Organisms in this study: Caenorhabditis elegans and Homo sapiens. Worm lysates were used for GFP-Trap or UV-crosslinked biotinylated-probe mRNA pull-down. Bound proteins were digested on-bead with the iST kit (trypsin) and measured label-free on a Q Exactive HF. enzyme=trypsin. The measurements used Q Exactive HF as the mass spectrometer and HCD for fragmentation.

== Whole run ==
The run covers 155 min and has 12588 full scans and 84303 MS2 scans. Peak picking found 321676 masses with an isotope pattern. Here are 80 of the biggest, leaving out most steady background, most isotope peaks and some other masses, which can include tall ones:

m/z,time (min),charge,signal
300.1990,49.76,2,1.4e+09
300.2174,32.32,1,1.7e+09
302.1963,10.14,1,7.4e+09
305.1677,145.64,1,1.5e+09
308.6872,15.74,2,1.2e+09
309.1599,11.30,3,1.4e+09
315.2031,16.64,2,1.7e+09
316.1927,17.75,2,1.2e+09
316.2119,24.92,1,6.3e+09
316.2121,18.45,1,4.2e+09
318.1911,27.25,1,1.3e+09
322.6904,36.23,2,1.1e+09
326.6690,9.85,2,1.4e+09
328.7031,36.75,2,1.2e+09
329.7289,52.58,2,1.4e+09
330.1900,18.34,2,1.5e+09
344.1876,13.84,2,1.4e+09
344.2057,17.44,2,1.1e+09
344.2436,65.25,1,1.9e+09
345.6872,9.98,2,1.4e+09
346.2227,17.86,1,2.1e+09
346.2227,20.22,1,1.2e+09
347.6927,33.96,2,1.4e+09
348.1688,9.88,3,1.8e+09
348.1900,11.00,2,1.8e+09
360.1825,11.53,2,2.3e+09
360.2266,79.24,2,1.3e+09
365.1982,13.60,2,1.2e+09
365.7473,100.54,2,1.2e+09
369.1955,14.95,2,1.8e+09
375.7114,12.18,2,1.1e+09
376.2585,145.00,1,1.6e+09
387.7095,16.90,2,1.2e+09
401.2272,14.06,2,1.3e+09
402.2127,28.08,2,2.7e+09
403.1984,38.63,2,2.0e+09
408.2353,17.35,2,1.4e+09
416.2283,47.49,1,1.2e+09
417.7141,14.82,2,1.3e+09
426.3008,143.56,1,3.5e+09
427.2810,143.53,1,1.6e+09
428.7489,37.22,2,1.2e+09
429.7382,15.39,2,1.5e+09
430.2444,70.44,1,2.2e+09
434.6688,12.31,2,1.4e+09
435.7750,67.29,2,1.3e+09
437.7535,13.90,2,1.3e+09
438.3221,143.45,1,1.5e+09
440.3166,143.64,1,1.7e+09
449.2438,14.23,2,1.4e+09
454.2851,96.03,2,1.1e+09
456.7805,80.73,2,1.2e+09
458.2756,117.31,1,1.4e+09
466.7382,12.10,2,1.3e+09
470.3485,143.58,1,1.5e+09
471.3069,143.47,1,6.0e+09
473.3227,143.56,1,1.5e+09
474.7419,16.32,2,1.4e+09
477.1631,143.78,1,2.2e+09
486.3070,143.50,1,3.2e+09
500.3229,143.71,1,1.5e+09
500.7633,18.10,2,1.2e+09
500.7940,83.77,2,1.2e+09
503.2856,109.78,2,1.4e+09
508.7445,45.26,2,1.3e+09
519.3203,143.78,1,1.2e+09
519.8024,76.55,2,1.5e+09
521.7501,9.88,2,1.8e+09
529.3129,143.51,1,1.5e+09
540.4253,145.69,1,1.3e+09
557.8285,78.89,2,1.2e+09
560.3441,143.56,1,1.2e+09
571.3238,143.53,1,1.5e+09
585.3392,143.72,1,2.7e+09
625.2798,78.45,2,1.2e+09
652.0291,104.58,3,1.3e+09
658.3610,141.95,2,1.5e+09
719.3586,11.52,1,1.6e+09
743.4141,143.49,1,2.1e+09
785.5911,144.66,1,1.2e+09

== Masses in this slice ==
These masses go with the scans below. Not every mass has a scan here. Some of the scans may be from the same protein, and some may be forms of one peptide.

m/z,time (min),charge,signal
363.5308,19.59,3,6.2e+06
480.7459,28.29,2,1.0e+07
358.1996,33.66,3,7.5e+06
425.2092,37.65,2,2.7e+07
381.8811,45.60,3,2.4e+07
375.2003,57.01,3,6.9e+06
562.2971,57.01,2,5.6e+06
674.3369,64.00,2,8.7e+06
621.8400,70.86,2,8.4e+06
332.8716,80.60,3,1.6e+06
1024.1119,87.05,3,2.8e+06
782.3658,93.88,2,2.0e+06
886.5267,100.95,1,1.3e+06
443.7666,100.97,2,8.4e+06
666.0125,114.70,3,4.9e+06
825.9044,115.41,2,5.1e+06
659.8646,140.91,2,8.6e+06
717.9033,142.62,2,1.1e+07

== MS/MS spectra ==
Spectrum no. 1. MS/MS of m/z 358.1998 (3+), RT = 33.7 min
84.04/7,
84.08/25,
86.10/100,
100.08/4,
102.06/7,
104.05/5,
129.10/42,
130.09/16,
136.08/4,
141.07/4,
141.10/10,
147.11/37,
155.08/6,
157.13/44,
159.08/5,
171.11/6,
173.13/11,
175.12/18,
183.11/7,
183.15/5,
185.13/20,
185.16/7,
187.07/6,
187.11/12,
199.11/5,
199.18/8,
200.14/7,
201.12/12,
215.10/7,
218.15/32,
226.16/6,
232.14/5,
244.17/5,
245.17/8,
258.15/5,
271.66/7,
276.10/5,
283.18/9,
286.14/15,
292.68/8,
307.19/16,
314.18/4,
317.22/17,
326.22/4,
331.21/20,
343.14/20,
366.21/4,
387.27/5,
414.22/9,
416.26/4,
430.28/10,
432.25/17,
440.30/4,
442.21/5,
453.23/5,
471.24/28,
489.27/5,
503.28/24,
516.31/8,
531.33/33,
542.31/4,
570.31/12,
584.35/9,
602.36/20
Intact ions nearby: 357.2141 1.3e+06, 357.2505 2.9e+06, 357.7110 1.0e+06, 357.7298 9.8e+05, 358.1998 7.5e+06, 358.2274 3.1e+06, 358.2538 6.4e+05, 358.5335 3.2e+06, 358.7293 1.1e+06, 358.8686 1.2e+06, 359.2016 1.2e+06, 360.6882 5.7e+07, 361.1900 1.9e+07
Peak identities: Imm-K-NH3 at 84.08 | Imm-M at 104.05 | y_1-H2O at 129.10 | y_1-NH3 at 130.09 | y_1 at 147.11 | y_2-H2O at 200.14 | y_2-NH3 at 201.12 | y_2 at 218.15 | b_2 at 226.16 | b_3 at 283.18 | y_3 at 317.22 | PGMG internal at 343.14 | b_4 at 414.22 | y_4 at 432.25 | PGMGV internal at 442.21 | b_5-H2O at 453.23 | b_5 at 471.24 | y_5 at 503.28 | a_6 at 542.31 | b_6 at 570.31
Peptide matches:
1. KPGMGVADVAK, 99%
Protein: HMG box domain-containing protein (hmg-1.1, G5EFV4)

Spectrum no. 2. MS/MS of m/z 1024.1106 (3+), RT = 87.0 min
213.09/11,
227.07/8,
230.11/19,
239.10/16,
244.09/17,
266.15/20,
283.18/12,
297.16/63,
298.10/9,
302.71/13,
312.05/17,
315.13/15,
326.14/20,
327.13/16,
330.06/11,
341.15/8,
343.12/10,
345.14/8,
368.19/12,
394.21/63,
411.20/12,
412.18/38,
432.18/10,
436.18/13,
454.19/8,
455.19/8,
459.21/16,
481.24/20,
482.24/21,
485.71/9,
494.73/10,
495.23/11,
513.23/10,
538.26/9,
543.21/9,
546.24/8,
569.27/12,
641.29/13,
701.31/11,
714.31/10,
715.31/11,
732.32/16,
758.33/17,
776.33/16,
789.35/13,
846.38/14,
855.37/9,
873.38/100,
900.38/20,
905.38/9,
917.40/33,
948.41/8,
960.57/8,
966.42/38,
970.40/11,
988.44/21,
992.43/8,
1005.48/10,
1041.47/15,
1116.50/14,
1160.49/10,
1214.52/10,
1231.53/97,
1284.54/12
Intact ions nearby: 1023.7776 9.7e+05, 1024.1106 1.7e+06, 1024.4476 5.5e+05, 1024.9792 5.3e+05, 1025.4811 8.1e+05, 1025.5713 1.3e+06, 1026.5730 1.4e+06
Peak identities: y_2 at 239.10 | PPA internal at 266.15 | PAQ internal at 297.16 | AQD internal at 315.13 | y_3 at 326.14 | QDT-H2O internal at 327.13 | QDT internal at 345.14 | b_4 at 368.19 | PPAQ internal at 394.21 | PAQN internal at 411.20 | AQDP internal at 412.18 | y_4-H2O at 436.18 | y_4 at 454.19 | PPAQS internal at 481.24 | b_5 at 482.24 | PAQDT internal at 513.23 | PPAQSG internal at 538.26 | b_6 at 569.27 | PAQDTQ internal at 641.29 | b_7-H2O at 714.31 | b_7-NH3 at 715.31 | b_7 at 732.32 | b_8 at 789.35 | b_9 at 846.38 | b_10-NH3 at 900.38 | b_10 at 917.40 | y_9-H2O at 948.41 | y_9 at 966.42 | b_11 at 988.44 | b_12 at 1116.50 | b_13-NH3 at 1214.52 | b_13 at 1231.53
Peptide matches:
1. APAQNSYGGAAQDPPAQSGYGDPAQDTQSGY at M+1, 90%
Protein: FIP (Fungus-Induced Protein) Related (CELE_ZK813.3, Q23604)

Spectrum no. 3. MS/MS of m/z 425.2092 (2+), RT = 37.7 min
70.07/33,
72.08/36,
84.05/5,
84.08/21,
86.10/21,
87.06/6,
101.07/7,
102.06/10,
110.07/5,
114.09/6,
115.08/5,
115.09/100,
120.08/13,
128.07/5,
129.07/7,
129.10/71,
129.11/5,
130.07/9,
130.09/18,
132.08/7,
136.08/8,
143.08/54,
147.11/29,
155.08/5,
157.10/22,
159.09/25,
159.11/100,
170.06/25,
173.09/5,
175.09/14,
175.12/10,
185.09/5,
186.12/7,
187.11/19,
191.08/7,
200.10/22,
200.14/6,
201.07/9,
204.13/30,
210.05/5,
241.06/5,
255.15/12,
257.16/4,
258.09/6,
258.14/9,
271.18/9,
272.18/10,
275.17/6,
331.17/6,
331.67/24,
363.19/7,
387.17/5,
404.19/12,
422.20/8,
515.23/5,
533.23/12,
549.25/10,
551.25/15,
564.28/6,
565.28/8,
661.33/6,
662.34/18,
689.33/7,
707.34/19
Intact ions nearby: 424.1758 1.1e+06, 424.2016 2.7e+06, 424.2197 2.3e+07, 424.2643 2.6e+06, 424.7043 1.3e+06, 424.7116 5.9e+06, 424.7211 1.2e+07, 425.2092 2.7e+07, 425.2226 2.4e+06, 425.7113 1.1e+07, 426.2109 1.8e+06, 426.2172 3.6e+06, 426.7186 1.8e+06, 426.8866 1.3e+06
Peak identities: Imm-V at 72.08 | Imm-E-H2O at 84.05 | Imm-K-NH3 at 84.08 | Imm-E at 102.06 | a_2 at 115.09 | y_1-H2O at 129.10 | y_1-NH3 at 130.09 | b_2 at 143.08 | y_1 at 147.11 | Imm-W at 159.09 | y_2-H2O at 186.12 | y_2-NH3 at 187.11 | b_3 at 200.10 | y_2 at 204.13 | y_3 at 422.20 | y_4-H2O at 533.23 | y_4 at 551.25 | y_6-H2O at 689.33 | y_6 at 707.34
Peptide matches:
1. AAGVEW(+31.99)GK, 90%
Protein: HMG box domain-containing protein (hmg-1.1, G5EFV4)

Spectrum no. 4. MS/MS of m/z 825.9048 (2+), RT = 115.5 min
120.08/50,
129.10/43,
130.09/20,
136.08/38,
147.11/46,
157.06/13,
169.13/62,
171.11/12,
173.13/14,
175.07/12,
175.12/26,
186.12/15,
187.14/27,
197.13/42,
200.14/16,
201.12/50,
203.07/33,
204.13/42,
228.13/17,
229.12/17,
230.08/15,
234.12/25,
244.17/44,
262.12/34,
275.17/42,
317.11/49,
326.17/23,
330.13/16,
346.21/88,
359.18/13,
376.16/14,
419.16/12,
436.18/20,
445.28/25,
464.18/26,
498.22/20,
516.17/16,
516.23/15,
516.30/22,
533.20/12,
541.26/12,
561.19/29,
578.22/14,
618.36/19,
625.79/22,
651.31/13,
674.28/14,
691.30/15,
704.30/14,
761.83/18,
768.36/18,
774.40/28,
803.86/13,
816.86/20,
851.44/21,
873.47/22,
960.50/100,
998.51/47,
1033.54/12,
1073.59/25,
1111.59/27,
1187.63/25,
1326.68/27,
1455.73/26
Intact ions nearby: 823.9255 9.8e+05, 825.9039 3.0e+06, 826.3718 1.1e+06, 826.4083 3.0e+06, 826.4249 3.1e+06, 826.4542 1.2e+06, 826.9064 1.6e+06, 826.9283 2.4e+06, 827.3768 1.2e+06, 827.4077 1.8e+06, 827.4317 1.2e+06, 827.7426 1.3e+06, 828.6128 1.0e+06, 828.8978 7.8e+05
Peak identities: Imm-F at 120.08 | y_1-H2O at 129.10 | y_1-NH3 at 130.09 | y_1 at 147.11 | AV internal at 171.11 | IS-CO internal at 173.13 | a_2 at 175.07 | y_2-H2O at 186.12 | NI-CO internal at 200.14 | IS internal at 201.12 | b_2 at 203.07 | y_2 at 204.13 | NI internal at 228.13 | VE internal at 229.12 | DN internal at 230.08 | NF-CO internal at 234.12 | NF internal at 262.12 | y_3 at 275.17 | b_3 at 317.11 | EEA internal at 330.13 | y_4 at 346.21 | NFN internal at 376.16 | a_4 at 436.18 | y_5 at 445.28 | b_4 at 464.18 | b_5-NH3 at 561.19 | b_5 at 578.22 | b_6-NH3 at 674.28 | b_6 at 691.30 | y_8 at 774.40 | y_9 at 873.47 | y_10 at 960.50 | y_11 at 1073.59 | y_12 at 1187.63
Peptide matches:
1. SDNFNISVEEAVAAGK, 99%
Protein: Profilin-3 (pfn-3, Q21193)

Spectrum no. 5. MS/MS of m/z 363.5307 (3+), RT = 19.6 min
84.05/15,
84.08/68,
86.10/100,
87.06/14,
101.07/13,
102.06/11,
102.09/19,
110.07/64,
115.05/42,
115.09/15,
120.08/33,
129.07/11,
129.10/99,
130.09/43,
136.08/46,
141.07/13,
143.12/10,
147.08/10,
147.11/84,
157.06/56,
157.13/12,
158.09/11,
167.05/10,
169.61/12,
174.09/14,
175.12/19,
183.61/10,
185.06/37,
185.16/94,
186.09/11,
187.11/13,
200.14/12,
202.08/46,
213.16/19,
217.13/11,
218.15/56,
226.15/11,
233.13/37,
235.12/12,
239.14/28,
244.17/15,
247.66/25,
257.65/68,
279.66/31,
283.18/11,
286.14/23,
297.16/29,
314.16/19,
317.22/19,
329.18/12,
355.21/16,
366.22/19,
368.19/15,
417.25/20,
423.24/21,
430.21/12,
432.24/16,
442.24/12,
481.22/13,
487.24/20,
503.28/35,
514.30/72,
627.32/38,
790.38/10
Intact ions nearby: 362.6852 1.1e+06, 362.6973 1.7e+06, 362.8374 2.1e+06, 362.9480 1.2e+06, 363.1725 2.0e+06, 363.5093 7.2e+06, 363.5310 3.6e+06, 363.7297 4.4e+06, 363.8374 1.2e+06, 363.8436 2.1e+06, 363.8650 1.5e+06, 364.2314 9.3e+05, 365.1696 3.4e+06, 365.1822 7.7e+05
Compared with scan 1, the neutral mass is about 15.99 Da heavier. Shared peaks include scan 1's b_2, b_3, y_1, y_2, y_3, y_4 and y_5. Shifted by that mass: that scan's b_4 to 430.21, b_5 to 487.24.
Peak identities: Imm-K-NH3 at 84.08 | y_1-H2O at 129.10 | y_1-NH3 at 130.09 | y_1 at 147.11 | y_2-H2O at 200.14 | y_2 at 218.15 | b_2 at 226.15 | b_3 at 283.18 | y_3 at 317.22 | b_4-CH4SO at 366.22 | b_5-CH4SO at 423.24 | b_4 at 430.21 | y_4 at 432.24 | b_5 at 487.24 | y_5 at 503.28
Peptide matches:
1. KPGM(+15.99)GVADVAK, 99%
Protein: HMG box domain-containing protein (hmg-1.1, G5EFV4)

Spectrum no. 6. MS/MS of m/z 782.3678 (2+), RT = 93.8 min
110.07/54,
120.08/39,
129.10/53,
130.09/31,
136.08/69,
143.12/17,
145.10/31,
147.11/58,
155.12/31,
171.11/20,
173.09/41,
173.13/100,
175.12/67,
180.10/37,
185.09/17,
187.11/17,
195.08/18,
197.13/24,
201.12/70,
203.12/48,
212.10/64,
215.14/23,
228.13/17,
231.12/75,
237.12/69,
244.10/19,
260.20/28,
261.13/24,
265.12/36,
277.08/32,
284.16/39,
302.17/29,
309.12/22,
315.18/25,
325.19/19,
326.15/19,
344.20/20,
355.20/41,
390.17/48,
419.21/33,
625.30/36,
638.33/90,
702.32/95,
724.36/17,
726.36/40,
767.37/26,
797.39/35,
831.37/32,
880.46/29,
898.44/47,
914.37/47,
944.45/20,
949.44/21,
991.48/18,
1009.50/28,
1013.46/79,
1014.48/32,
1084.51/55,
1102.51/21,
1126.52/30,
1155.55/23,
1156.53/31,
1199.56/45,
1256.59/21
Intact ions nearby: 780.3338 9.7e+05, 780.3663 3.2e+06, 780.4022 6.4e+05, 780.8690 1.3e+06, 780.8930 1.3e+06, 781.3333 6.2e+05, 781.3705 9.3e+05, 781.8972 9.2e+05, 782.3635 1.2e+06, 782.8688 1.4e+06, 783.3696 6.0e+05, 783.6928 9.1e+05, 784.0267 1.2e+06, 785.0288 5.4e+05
Peak identities: y_1 at 175.12 | a_2 at 203.12 | b_2 at 231.12 | b_3 at 344.20 | y_3 at 419.21 | y_6-CH4SO at 638.33 | y_6 at 702.32 | y_7-CH4SO at 767.37 | y_7 at 831.37 | y_8-CH4SO at 880.46 | y_8 at 944.45 | y_9-CH4SO at 1009.50 | y_10-CH4SO at 1156.53
Peptide matches:
1. VMLM(+15.99)ELEPGEPM(+15.99)R, 99%
Protein: Phosphotransferase (hxk-2, Q9XU15)

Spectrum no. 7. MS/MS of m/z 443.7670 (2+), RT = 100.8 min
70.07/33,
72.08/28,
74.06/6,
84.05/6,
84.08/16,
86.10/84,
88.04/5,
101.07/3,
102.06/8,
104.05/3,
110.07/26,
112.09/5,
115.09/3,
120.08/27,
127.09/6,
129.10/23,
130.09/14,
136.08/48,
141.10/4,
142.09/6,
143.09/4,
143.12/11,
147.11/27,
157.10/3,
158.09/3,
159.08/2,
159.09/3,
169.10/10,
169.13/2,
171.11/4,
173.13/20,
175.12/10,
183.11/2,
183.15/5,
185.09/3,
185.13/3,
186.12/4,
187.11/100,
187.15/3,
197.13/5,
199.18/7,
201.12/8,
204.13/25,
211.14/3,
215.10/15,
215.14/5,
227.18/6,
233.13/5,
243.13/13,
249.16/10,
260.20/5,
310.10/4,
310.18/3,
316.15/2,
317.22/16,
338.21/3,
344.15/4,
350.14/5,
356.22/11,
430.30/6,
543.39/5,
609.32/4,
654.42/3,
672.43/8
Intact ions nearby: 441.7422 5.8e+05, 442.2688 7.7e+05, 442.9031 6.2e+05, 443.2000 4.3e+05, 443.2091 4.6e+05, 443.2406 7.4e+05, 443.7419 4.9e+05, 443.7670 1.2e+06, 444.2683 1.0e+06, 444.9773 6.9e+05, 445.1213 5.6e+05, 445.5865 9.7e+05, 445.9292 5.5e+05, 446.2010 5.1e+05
Peak identities: Imm-V at 72.08 | Imm-E-H2O at 84.05 | Imm-K-NH3 at 84.08 | Imm-L/I at 86.10 | a_1 at 88.04 | Imm-E at 102.06 | y_1-H2O at 129.10 | y_1-NH3 at 130.09 | IG-CO internal at 143.12 | y_1 at 147.11 | IG internal at 171.11 | y_2-H2O at 186.12 | a_2 at 187.11 | LL-CO internal at 199.18 | y_2 at 204.13 | b_2 at 215.10 | EL-CO internal at 215.14 | LL internal at 227.18 | EL internal at 243.13 | a_3 at 316.15 | y_3 at 317.22 | ELL-H2O internal at 338.21 | b_3 at 344.15 | ELL internal at 356.22 | y_4 at 430.30 | y_5 at 543.39 | y_6-H2O at 654.42 | y_6 at 672.43
Peptide matches:
1. DVELLIGK, 99%
Protein: Major facilitator superfamily (MFS) profile domain-containing protein (CELE_F53H8.3, Q20734)

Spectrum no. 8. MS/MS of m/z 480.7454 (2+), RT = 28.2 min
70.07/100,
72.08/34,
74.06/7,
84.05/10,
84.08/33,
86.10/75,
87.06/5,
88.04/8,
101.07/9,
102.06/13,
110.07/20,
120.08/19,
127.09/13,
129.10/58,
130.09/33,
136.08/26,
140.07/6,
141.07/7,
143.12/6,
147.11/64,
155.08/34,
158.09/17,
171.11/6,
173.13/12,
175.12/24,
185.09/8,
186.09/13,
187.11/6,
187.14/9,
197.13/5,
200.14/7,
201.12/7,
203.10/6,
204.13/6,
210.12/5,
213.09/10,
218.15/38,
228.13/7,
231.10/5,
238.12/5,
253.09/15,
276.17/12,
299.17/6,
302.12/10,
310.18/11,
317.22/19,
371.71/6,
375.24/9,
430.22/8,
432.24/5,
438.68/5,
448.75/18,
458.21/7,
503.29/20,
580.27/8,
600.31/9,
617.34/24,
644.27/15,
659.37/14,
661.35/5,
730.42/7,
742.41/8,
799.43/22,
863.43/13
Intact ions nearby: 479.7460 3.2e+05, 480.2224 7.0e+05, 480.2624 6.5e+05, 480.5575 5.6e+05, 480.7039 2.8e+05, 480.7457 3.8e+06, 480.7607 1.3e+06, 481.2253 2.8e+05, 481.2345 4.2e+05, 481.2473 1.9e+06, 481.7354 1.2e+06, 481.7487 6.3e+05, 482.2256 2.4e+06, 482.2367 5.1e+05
Compared with scan 5, this peptide measures about 128.09 Da lighter. The peaks in common include scan 5's y_1, y_2, y_3, y_4 and y_5. Moved by the same mass: scan 5's b_3 to 155.08 (b_2 here), b_4 to 302.12 (b_3 here).
Peak identities: Imm-P at 70.07 | Imm-V at 72.08 | Imm-K-NH3 at 84.08 | Imm-D at 88.04 | a_2 at 127.09 | y_1-H2O at 129.10 | y_1-NH3 at 130.09 | VA-CO internal at 143.12 | y_1 at 147.11 | b_2 at 155.08 | VA internal at 171.11 | y_2-H2O at 200.14 | y_2-NH3 at 201.12 | y_2 at 218.15 | GVA internal at 228.13 | b_3-CH4SO at 238.12 | b_3 at 302.12 | y_3 at 317.22 | a_5 at 430.22 | y_4 at 432.24 | precursor-CH4SO++ at 448.75 | b_5 at 458.21 | y_5 at 503.29 | b_7-CH4SO at 580.27 | b_7 at 644.27 | y_7 at 659.37 | y_8-CH4SO at 742.41 | y_9-CH4SO at 799.43 | y_9 at 863.43
Peptide matches:
1. PGM(+15.99)GVADVAK, 99%
Protein: HMG box domain-containing protein (hmg-1.1, G5EFV4)

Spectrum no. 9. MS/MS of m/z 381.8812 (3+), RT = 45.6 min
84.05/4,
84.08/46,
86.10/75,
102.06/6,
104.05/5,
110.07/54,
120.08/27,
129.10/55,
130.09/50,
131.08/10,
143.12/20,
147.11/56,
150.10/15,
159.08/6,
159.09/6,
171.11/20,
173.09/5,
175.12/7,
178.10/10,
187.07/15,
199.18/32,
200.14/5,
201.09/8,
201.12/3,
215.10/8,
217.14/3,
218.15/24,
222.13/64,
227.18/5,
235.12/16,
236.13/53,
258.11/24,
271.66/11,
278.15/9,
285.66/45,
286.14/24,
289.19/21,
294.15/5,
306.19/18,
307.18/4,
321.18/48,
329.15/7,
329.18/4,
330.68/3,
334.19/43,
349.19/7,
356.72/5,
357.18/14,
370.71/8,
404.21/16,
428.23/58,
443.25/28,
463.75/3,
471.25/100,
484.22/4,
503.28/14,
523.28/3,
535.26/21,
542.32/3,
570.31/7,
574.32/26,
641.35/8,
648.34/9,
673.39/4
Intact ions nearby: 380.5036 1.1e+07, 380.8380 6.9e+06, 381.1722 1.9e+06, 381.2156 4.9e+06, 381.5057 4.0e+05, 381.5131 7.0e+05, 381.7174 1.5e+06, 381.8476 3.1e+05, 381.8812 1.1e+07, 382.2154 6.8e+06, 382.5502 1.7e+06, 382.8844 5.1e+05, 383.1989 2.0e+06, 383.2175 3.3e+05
Peak identities: none made
Peptide matches: unidentified

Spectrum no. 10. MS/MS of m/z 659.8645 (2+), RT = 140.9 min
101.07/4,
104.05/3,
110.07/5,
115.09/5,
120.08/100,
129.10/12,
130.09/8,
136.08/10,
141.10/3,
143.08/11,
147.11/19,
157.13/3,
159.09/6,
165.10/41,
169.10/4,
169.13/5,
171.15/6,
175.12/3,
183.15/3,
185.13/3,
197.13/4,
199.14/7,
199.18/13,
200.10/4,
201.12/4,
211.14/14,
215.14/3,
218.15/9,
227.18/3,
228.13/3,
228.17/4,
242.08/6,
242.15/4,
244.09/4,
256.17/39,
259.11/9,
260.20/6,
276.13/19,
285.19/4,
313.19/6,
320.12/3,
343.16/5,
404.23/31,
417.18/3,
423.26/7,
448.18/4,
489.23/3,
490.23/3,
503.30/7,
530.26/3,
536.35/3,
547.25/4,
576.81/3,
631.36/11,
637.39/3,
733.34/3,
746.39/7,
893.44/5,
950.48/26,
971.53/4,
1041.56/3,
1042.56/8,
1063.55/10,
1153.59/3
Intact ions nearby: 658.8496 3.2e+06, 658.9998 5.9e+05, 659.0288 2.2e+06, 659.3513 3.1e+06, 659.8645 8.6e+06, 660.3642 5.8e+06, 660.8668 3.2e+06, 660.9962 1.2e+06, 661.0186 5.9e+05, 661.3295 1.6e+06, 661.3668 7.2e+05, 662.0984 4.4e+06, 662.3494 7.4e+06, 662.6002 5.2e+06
Peak identities: a_2 at 115.09 | Imm-F at 120.08 | y_1-H2O at 129.10 | y_1-NH3 at 130.09 | b_2 at 143.08 | y_1 at 147.11 | AI-CO internal at 157.13 | Imm-W at 159.09 | AI internal at 185.13 | IL-CO internal at 199.18 | y_2-NH3 at 201.12 | y_2 at 218.15 | IL internal at 227.18 | GAV internal at 228.13 | a_3 at 228.17 | DGA internal at 244.09 | b_3 at 256.17 | GFD internal at 320.12 | DGAV internal at 343.16 | y_3 at 404.23 | y_4 at 503.30 | y_6 at 631.36 | y_7 at 746.39 | y_9 at 950.48 | y_10 at 1063.55
Peptide matches:
1. AAILGFDGAVWAK, 99%
Protein: Profilin-3 (pfn-3, Q21193)

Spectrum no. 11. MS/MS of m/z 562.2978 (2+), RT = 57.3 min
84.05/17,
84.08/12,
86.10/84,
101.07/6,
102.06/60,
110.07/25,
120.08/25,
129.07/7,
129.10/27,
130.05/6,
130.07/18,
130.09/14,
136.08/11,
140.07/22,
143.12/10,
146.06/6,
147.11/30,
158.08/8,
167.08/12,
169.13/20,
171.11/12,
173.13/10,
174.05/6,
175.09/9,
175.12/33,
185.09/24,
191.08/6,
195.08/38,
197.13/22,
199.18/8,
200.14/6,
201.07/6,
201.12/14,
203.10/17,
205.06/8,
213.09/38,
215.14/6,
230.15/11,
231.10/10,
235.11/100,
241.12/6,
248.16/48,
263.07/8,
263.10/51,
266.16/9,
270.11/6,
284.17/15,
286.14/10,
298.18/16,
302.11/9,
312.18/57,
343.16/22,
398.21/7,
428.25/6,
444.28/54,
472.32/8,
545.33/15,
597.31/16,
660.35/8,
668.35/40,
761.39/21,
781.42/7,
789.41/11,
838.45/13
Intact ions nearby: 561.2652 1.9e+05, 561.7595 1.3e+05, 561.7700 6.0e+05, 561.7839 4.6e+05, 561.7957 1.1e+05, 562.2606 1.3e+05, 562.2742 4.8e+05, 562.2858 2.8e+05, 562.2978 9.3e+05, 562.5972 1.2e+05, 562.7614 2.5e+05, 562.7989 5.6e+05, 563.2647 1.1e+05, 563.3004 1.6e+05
Peak identities: Imm-L/I at 86.10 | Imm-H at 110.07 | y_1 at 175.12 | b_3 at 286.14 | y_2 at 312.18 | b_4 at 343.16 | y_5 at 597.31 | y_6 at 668.35 | y_8 at 838.45
Peptide matches:
1. GDLGIAAVDHR, 99%
Protein: DNA replication licensing factor mcm-4 (mcm-4, Q95XQ8)

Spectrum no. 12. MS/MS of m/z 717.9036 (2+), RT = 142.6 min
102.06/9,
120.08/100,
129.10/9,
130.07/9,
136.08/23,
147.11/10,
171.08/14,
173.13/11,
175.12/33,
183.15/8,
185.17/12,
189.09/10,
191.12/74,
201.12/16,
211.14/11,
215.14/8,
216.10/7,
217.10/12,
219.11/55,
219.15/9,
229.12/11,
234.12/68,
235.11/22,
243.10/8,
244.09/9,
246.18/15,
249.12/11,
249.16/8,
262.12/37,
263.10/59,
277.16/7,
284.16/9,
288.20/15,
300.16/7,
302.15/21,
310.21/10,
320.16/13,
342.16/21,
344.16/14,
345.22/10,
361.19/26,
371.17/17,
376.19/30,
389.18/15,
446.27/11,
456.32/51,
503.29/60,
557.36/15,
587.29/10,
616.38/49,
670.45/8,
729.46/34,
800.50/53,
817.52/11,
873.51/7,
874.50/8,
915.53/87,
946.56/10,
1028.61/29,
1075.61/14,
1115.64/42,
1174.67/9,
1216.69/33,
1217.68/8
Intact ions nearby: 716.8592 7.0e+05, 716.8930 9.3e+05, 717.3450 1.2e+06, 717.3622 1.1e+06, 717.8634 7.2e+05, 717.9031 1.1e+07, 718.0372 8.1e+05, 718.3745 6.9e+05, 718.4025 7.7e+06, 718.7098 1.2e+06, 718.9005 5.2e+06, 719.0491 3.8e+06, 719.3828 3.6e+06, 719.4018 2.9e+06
Peak identities: Imm-F at 120.08 | TS-H2O internal at 171.08 | SL-CO internal at 173.13 | y_1 at 175.12 | TS internal at 189.09 | a_2 at 191.12 | SL internal at 201.12 | GTG internal at 216.10 | b_2 at 219.11 | LD internal at 229.12 | FT internal at 249.12 | y_2 at 288.20 | LDA internal at 300.16 | b_3-H2O at 302.15 | b_3 at 320.16 | y_3 at 345.22 | b_4-H2O at 389.18 | y_4 at 446.27 | y_5 at 503.29 | y_6 at 616.38 | y_7 at 729.46 | y_8 at 800.50 | y_9 at 915.53 | y_10 at 1028.61 | y_11 at 1115.64 | y_12 at 1216.69
Peptide matches:
1. AFTSLDALLGTGLR, 99%
Protein: Profilin-3 (pfn-3, Q21193)

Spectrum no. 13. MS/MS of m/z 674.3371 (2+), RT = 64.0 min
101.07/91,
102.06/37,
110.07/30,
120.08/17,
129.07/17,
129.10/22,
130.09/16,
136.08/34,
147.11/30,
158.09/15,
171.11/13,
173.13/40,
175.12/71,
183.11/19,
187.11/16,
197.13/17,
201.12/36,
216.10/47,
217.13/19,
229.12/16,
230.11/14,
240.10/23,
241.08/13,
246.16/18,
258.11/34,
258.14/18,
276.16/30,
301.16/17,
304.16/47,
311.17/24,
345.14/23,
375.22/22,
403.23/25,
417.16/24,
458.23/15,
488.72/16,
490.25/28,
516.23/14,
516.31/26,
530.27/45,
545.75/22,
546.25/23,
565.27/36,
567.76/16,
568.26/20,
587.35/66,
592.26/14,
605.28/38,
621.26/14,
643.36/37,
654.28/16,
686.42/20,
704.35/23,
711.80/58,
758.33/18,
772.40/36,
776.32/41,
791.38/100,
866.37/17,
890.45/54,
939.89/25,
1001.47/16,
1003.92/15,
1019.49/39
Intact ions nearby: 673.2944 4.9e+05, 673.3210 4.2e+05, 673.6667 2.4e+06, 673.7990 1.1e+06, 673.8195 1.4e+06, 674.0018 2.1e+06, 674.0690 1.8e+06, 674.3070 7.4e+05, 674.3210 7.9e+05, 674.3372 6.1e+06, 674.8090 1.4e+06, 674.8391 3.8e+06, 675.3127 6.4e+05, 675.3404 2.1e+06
Peak identities: Imm-Q at 101.07 | Imm-E at 102.06 | y_1-H2O at 129.10 | y_1-NH3 at 130.09 | y_1 at 147.11 | a_2 at 173.13 | b_2-H2O at 183.11 | b_2 at 201.12 | y_2-H2O at 258.14 | y_2 at 276.16 | b_3-H2O at 311.17 | SQE internal at 345.14 | y_3 at 375.22 | SVDD internal at 417.16 | b_4 at 458.23 | y_4 at 490.25 | y_10-H2O++ at 565.27 | y_5 at 605.28 | y_6 at 704.35 | y_7 at 791.38 | y_8 at 890.45 | y_9-H2O at 1001.47 | y_9 at 1019.49
Peptide matches:
1. LSQEVSVDDVEK, 99%
Protein: DNA replication licensing factor mcm-4 (mcm-4, Q95XQ8)

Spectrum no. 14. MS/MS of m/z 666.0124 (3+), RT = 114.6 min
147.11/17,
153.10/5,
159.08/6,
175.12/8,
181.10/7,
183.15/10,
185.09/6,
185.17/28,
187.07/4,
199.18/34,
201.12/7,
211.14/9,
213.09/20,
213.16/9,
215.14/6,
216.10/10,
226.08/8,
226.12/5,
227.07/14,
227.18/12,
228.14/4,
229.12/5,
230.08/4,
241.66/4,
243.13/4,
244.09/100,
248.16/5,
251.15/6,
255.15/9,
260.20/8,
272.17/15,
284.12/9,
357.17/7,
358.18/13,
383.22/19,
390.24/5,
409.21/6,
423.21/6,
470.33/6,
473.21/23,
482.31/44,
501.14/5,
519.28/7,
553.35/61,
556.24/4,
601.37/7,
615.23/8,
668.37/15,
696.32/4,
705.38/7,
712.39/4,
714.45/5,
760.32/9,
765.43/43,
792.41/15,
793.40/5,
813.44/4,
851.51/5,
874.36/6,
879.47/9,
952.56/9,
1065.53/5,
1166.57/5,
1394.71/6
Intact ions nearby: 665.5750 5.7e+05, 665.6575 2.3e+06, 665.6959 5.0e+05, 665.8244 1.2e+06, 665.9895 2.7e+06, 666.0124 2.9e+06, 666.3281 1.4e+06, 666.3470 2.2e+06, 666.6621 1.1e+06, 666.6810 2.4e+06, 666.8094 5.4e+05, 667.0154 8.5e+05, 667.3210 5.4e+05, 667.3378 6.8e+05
Peak identities: y_1 at 147.11 | a_2 at 199.18 | b_2 at 227.18 | y_2 at 260.20 | y_5 at 601.37 | y_6 at 714.45 | y_7 at 851.51 | y_8 at 952.56
Peptide matches:
1. LLEC(+57.02)NDAEVTHINLNLK, 90%
Protein: DNA replication licensing factor mcm-4 (mcm-4, Q95XQ8)
Likely co-fragmented peptide: DQIPM(+15.99)LDTGENPDAPLPR [z=3] - y_1 at 175.12 | b_2 at 244.09 | y_2 at 272.17 | b_3 at 357.17 | y_4 at 482.31 | y_5 at 553.35 | y_6 at 668.37 | y_7 at 765.43 | y_8 at 879.47

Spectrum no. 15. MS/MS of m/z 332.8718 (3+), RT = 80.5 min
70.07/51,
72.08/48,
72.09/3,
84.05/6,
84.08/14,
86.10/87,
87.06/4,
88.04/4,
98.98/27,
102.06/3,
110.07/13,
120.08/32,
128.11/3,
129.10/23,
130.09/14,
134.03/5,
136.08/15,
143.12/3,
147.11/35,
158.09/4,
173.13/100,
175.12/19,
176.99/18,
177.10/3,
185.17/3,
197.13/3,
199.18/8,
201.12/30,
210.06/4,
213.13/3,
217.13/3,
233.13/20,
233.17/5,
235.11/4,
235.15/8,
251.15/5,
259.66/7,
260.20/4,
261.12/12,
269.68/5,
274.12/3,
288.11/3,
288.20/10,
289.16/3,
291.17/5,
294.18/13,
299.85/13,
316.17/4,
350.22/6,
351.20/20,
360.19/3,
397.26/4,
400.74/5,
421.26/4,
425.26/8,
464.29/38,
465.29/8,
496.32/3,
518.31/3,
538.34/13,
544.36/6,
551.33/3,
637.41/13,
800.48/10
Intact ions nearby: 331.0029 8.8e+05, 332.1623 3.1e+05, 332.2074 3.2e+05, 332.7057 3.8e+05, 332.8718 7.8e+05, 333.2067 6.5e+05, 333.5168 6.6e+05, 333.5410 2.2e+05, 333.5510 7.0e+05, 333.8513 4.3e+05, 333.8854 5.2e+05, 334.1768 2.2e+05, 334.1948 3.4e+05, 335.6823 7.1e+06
Peak identities: Imm-P at 70.07 | Imm-V at 72.08 | Imm-L/I at 86.10 | Imm-H at 110.07 | Imm-Y at 136.08 | y_1-NH3 at 158.09 | y_1 at 175.12 | b_2 at 197.13 | y_3++ at 213.13 | y_4++ at 269.68 | y_2 at 288.20 | y_7+++ at 299.85 | VLH internal at 350.22 | b_3 at 360.19 | y_6++ at 400.74 | y_3 at 425.26 | y_4 at 538.34 | y_5 at 637.41 | y_6 at 800.48
Peptide matches:
1. VPYVLHLR, 99%
Protein: FERM domain (Protein4.1-ezrin-radixin-moesin) family (frm-5.1, A0A8S4QDD1)

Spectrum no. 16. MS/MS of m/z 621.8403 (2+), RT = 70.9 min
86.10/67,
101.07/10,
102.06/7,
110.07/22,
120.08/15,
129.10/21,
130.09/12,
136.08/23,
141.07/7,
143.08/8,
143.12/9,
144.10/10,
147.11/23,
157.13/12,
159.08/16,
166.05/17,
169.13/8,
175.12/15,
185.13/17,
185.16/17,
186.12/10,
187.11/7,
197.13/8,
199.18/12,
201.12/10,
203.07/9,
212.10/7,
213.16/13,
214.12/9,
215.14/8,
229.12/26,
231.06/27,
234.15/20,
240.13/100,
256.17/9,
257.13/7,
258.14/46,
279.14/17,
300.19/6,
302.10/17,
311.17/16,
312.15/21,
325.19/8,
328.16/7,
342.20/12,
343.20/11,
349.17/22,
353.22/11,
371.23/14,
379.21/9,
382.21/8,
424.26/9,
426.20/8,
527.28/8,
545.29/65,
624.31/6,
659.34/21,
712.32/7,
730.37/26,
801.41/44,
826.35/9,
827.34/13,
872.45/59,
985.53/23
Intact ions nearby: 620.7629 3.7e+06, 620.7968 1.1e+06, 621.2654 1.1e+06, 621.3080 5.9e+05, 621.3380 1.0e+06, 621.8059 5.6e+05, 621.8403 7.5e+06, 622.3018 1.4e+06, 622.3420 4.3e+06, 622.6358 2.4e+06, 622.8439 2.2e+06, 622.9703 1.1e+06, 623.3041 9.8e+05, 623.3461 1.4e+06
Peak identities: Imm-L/I at 86.10 | y_1-H2O at 129.10 | y_1-NH3 at 130.09 | b_2-H2O at 141.07 | AA internal at 143.08 | y_1 at 147.11 | LA-CO internal at 157.13 | b_2 at 159.08 | PV-CO internal at 169.13 | LA internal at 185.13 | VL-CO internal at 185.16 | SV internal at 187.11 | PV internal at 197.13 | DS internal at 203.07 | NP internal at 212.10 | VL internal at 213.16 | AAA internal at 214.12 | y_2 at 234.15 | b_3-H2O at 240.13 | LAA internal at 256.17 | AAN internal at 257.13 | b_3 at 258.14 | SVL internal at 300.19 | NPV internal at 311.17 | PVD internal at 312.15 | AAAN internal at 328.16 | y_3 at 349.17 | b_4-H2O at 353.22 | b_4 at 371.23 | ANPV internal at 382.21 | b_5-H2O at 424.26 | NPVD internal at 426.20 | y_5-H2O at 527.28 | y_5 at 545.29 | y_6 at 659.34 | y_7 at 730.37 | y_8 at 801.41 | y_9 at 872.45 | y_10 at 985.53
Peptide matches:
1. ASVLAAANPVDSK, 99%
Protein: DNA replication licensing factor mcm-4 (mcm-4, Q95XQ8)

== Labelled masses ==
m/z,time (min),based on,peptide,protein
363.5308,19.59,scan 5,KPGM(+15.99)GVADVAK,hmg-1.1
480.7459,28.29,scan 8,PGM(+15.99)GVADVAK,hmg-1.1
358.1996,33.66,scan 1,KPGMGVADVAK,hmg-1.1
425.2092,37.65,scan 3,AAGVEW(+31.99)GK,hmg-1.1
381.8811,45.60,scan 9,not assigned,-
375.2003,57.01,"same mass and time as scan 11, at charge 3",GDLGIAAVDHR,mcm-4
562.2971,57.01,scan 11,GDLGIAAVDHR,mcm-4
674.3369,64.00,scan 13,LSQEVSVDDVEK,mcm-4
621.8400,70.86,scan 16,ASVLAAANPVDSK,mcm-4
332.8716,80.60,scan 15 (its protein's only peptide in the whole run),VPYVLHLR,frm-5.1 (rests on one peptide)
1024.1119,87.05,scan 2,APAQNSYGGAAQDPPAQSGYGDPAQDTQSGY at M+1,FIP (Fungus-Induced Protein) Related (Q23604)
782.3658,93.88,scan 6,VMLM(+15.99)ELEPGEPM(+15.99)R,hxk-2
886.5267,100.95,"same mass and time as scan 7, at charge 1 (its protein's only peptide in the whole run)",DVELLIGK,Major facilitator superfamily (MFS) profile domain-containing protein (Q20734) (rests on one peptide)
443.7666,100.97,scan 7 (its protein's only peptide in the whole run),DVELLIGK,Major facilitator superfamily (MFS) profile domain-containing protein (Q20734) (rests on one peptide)
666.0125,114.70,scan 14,LLEC(+57.02)NDAEVTHINLNLK,mcm-4
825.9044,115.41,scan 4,SDNFNISVEEAVAAGK,pfn-3
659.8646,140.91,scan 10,AAILGFDGAVWAK,pfn-3
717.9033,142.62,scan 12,AFTSLDALLGTGLR,pfn-3

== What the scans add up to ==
- Scans 1, 3, 5 and 8: 3 peptides of HMG box domain-containing protein (hmg-1.1, G5EFV4). These scans cover residues 48-66 of its 95 residues.
- Scans 4, 10 and 12: 3 peptides of Profilin-3 (pfn-3, Q21193). These scans cover residues 20-62 of its 126 residues.
- Scans 11, 13, 14 and 16: 4 peptides of DNA replication licensing factor mcm-4 (mcm-4, Q95XQ8). These scans cover residues 75-85, 161-177, 570-582 and 709-720 of its 823 residues.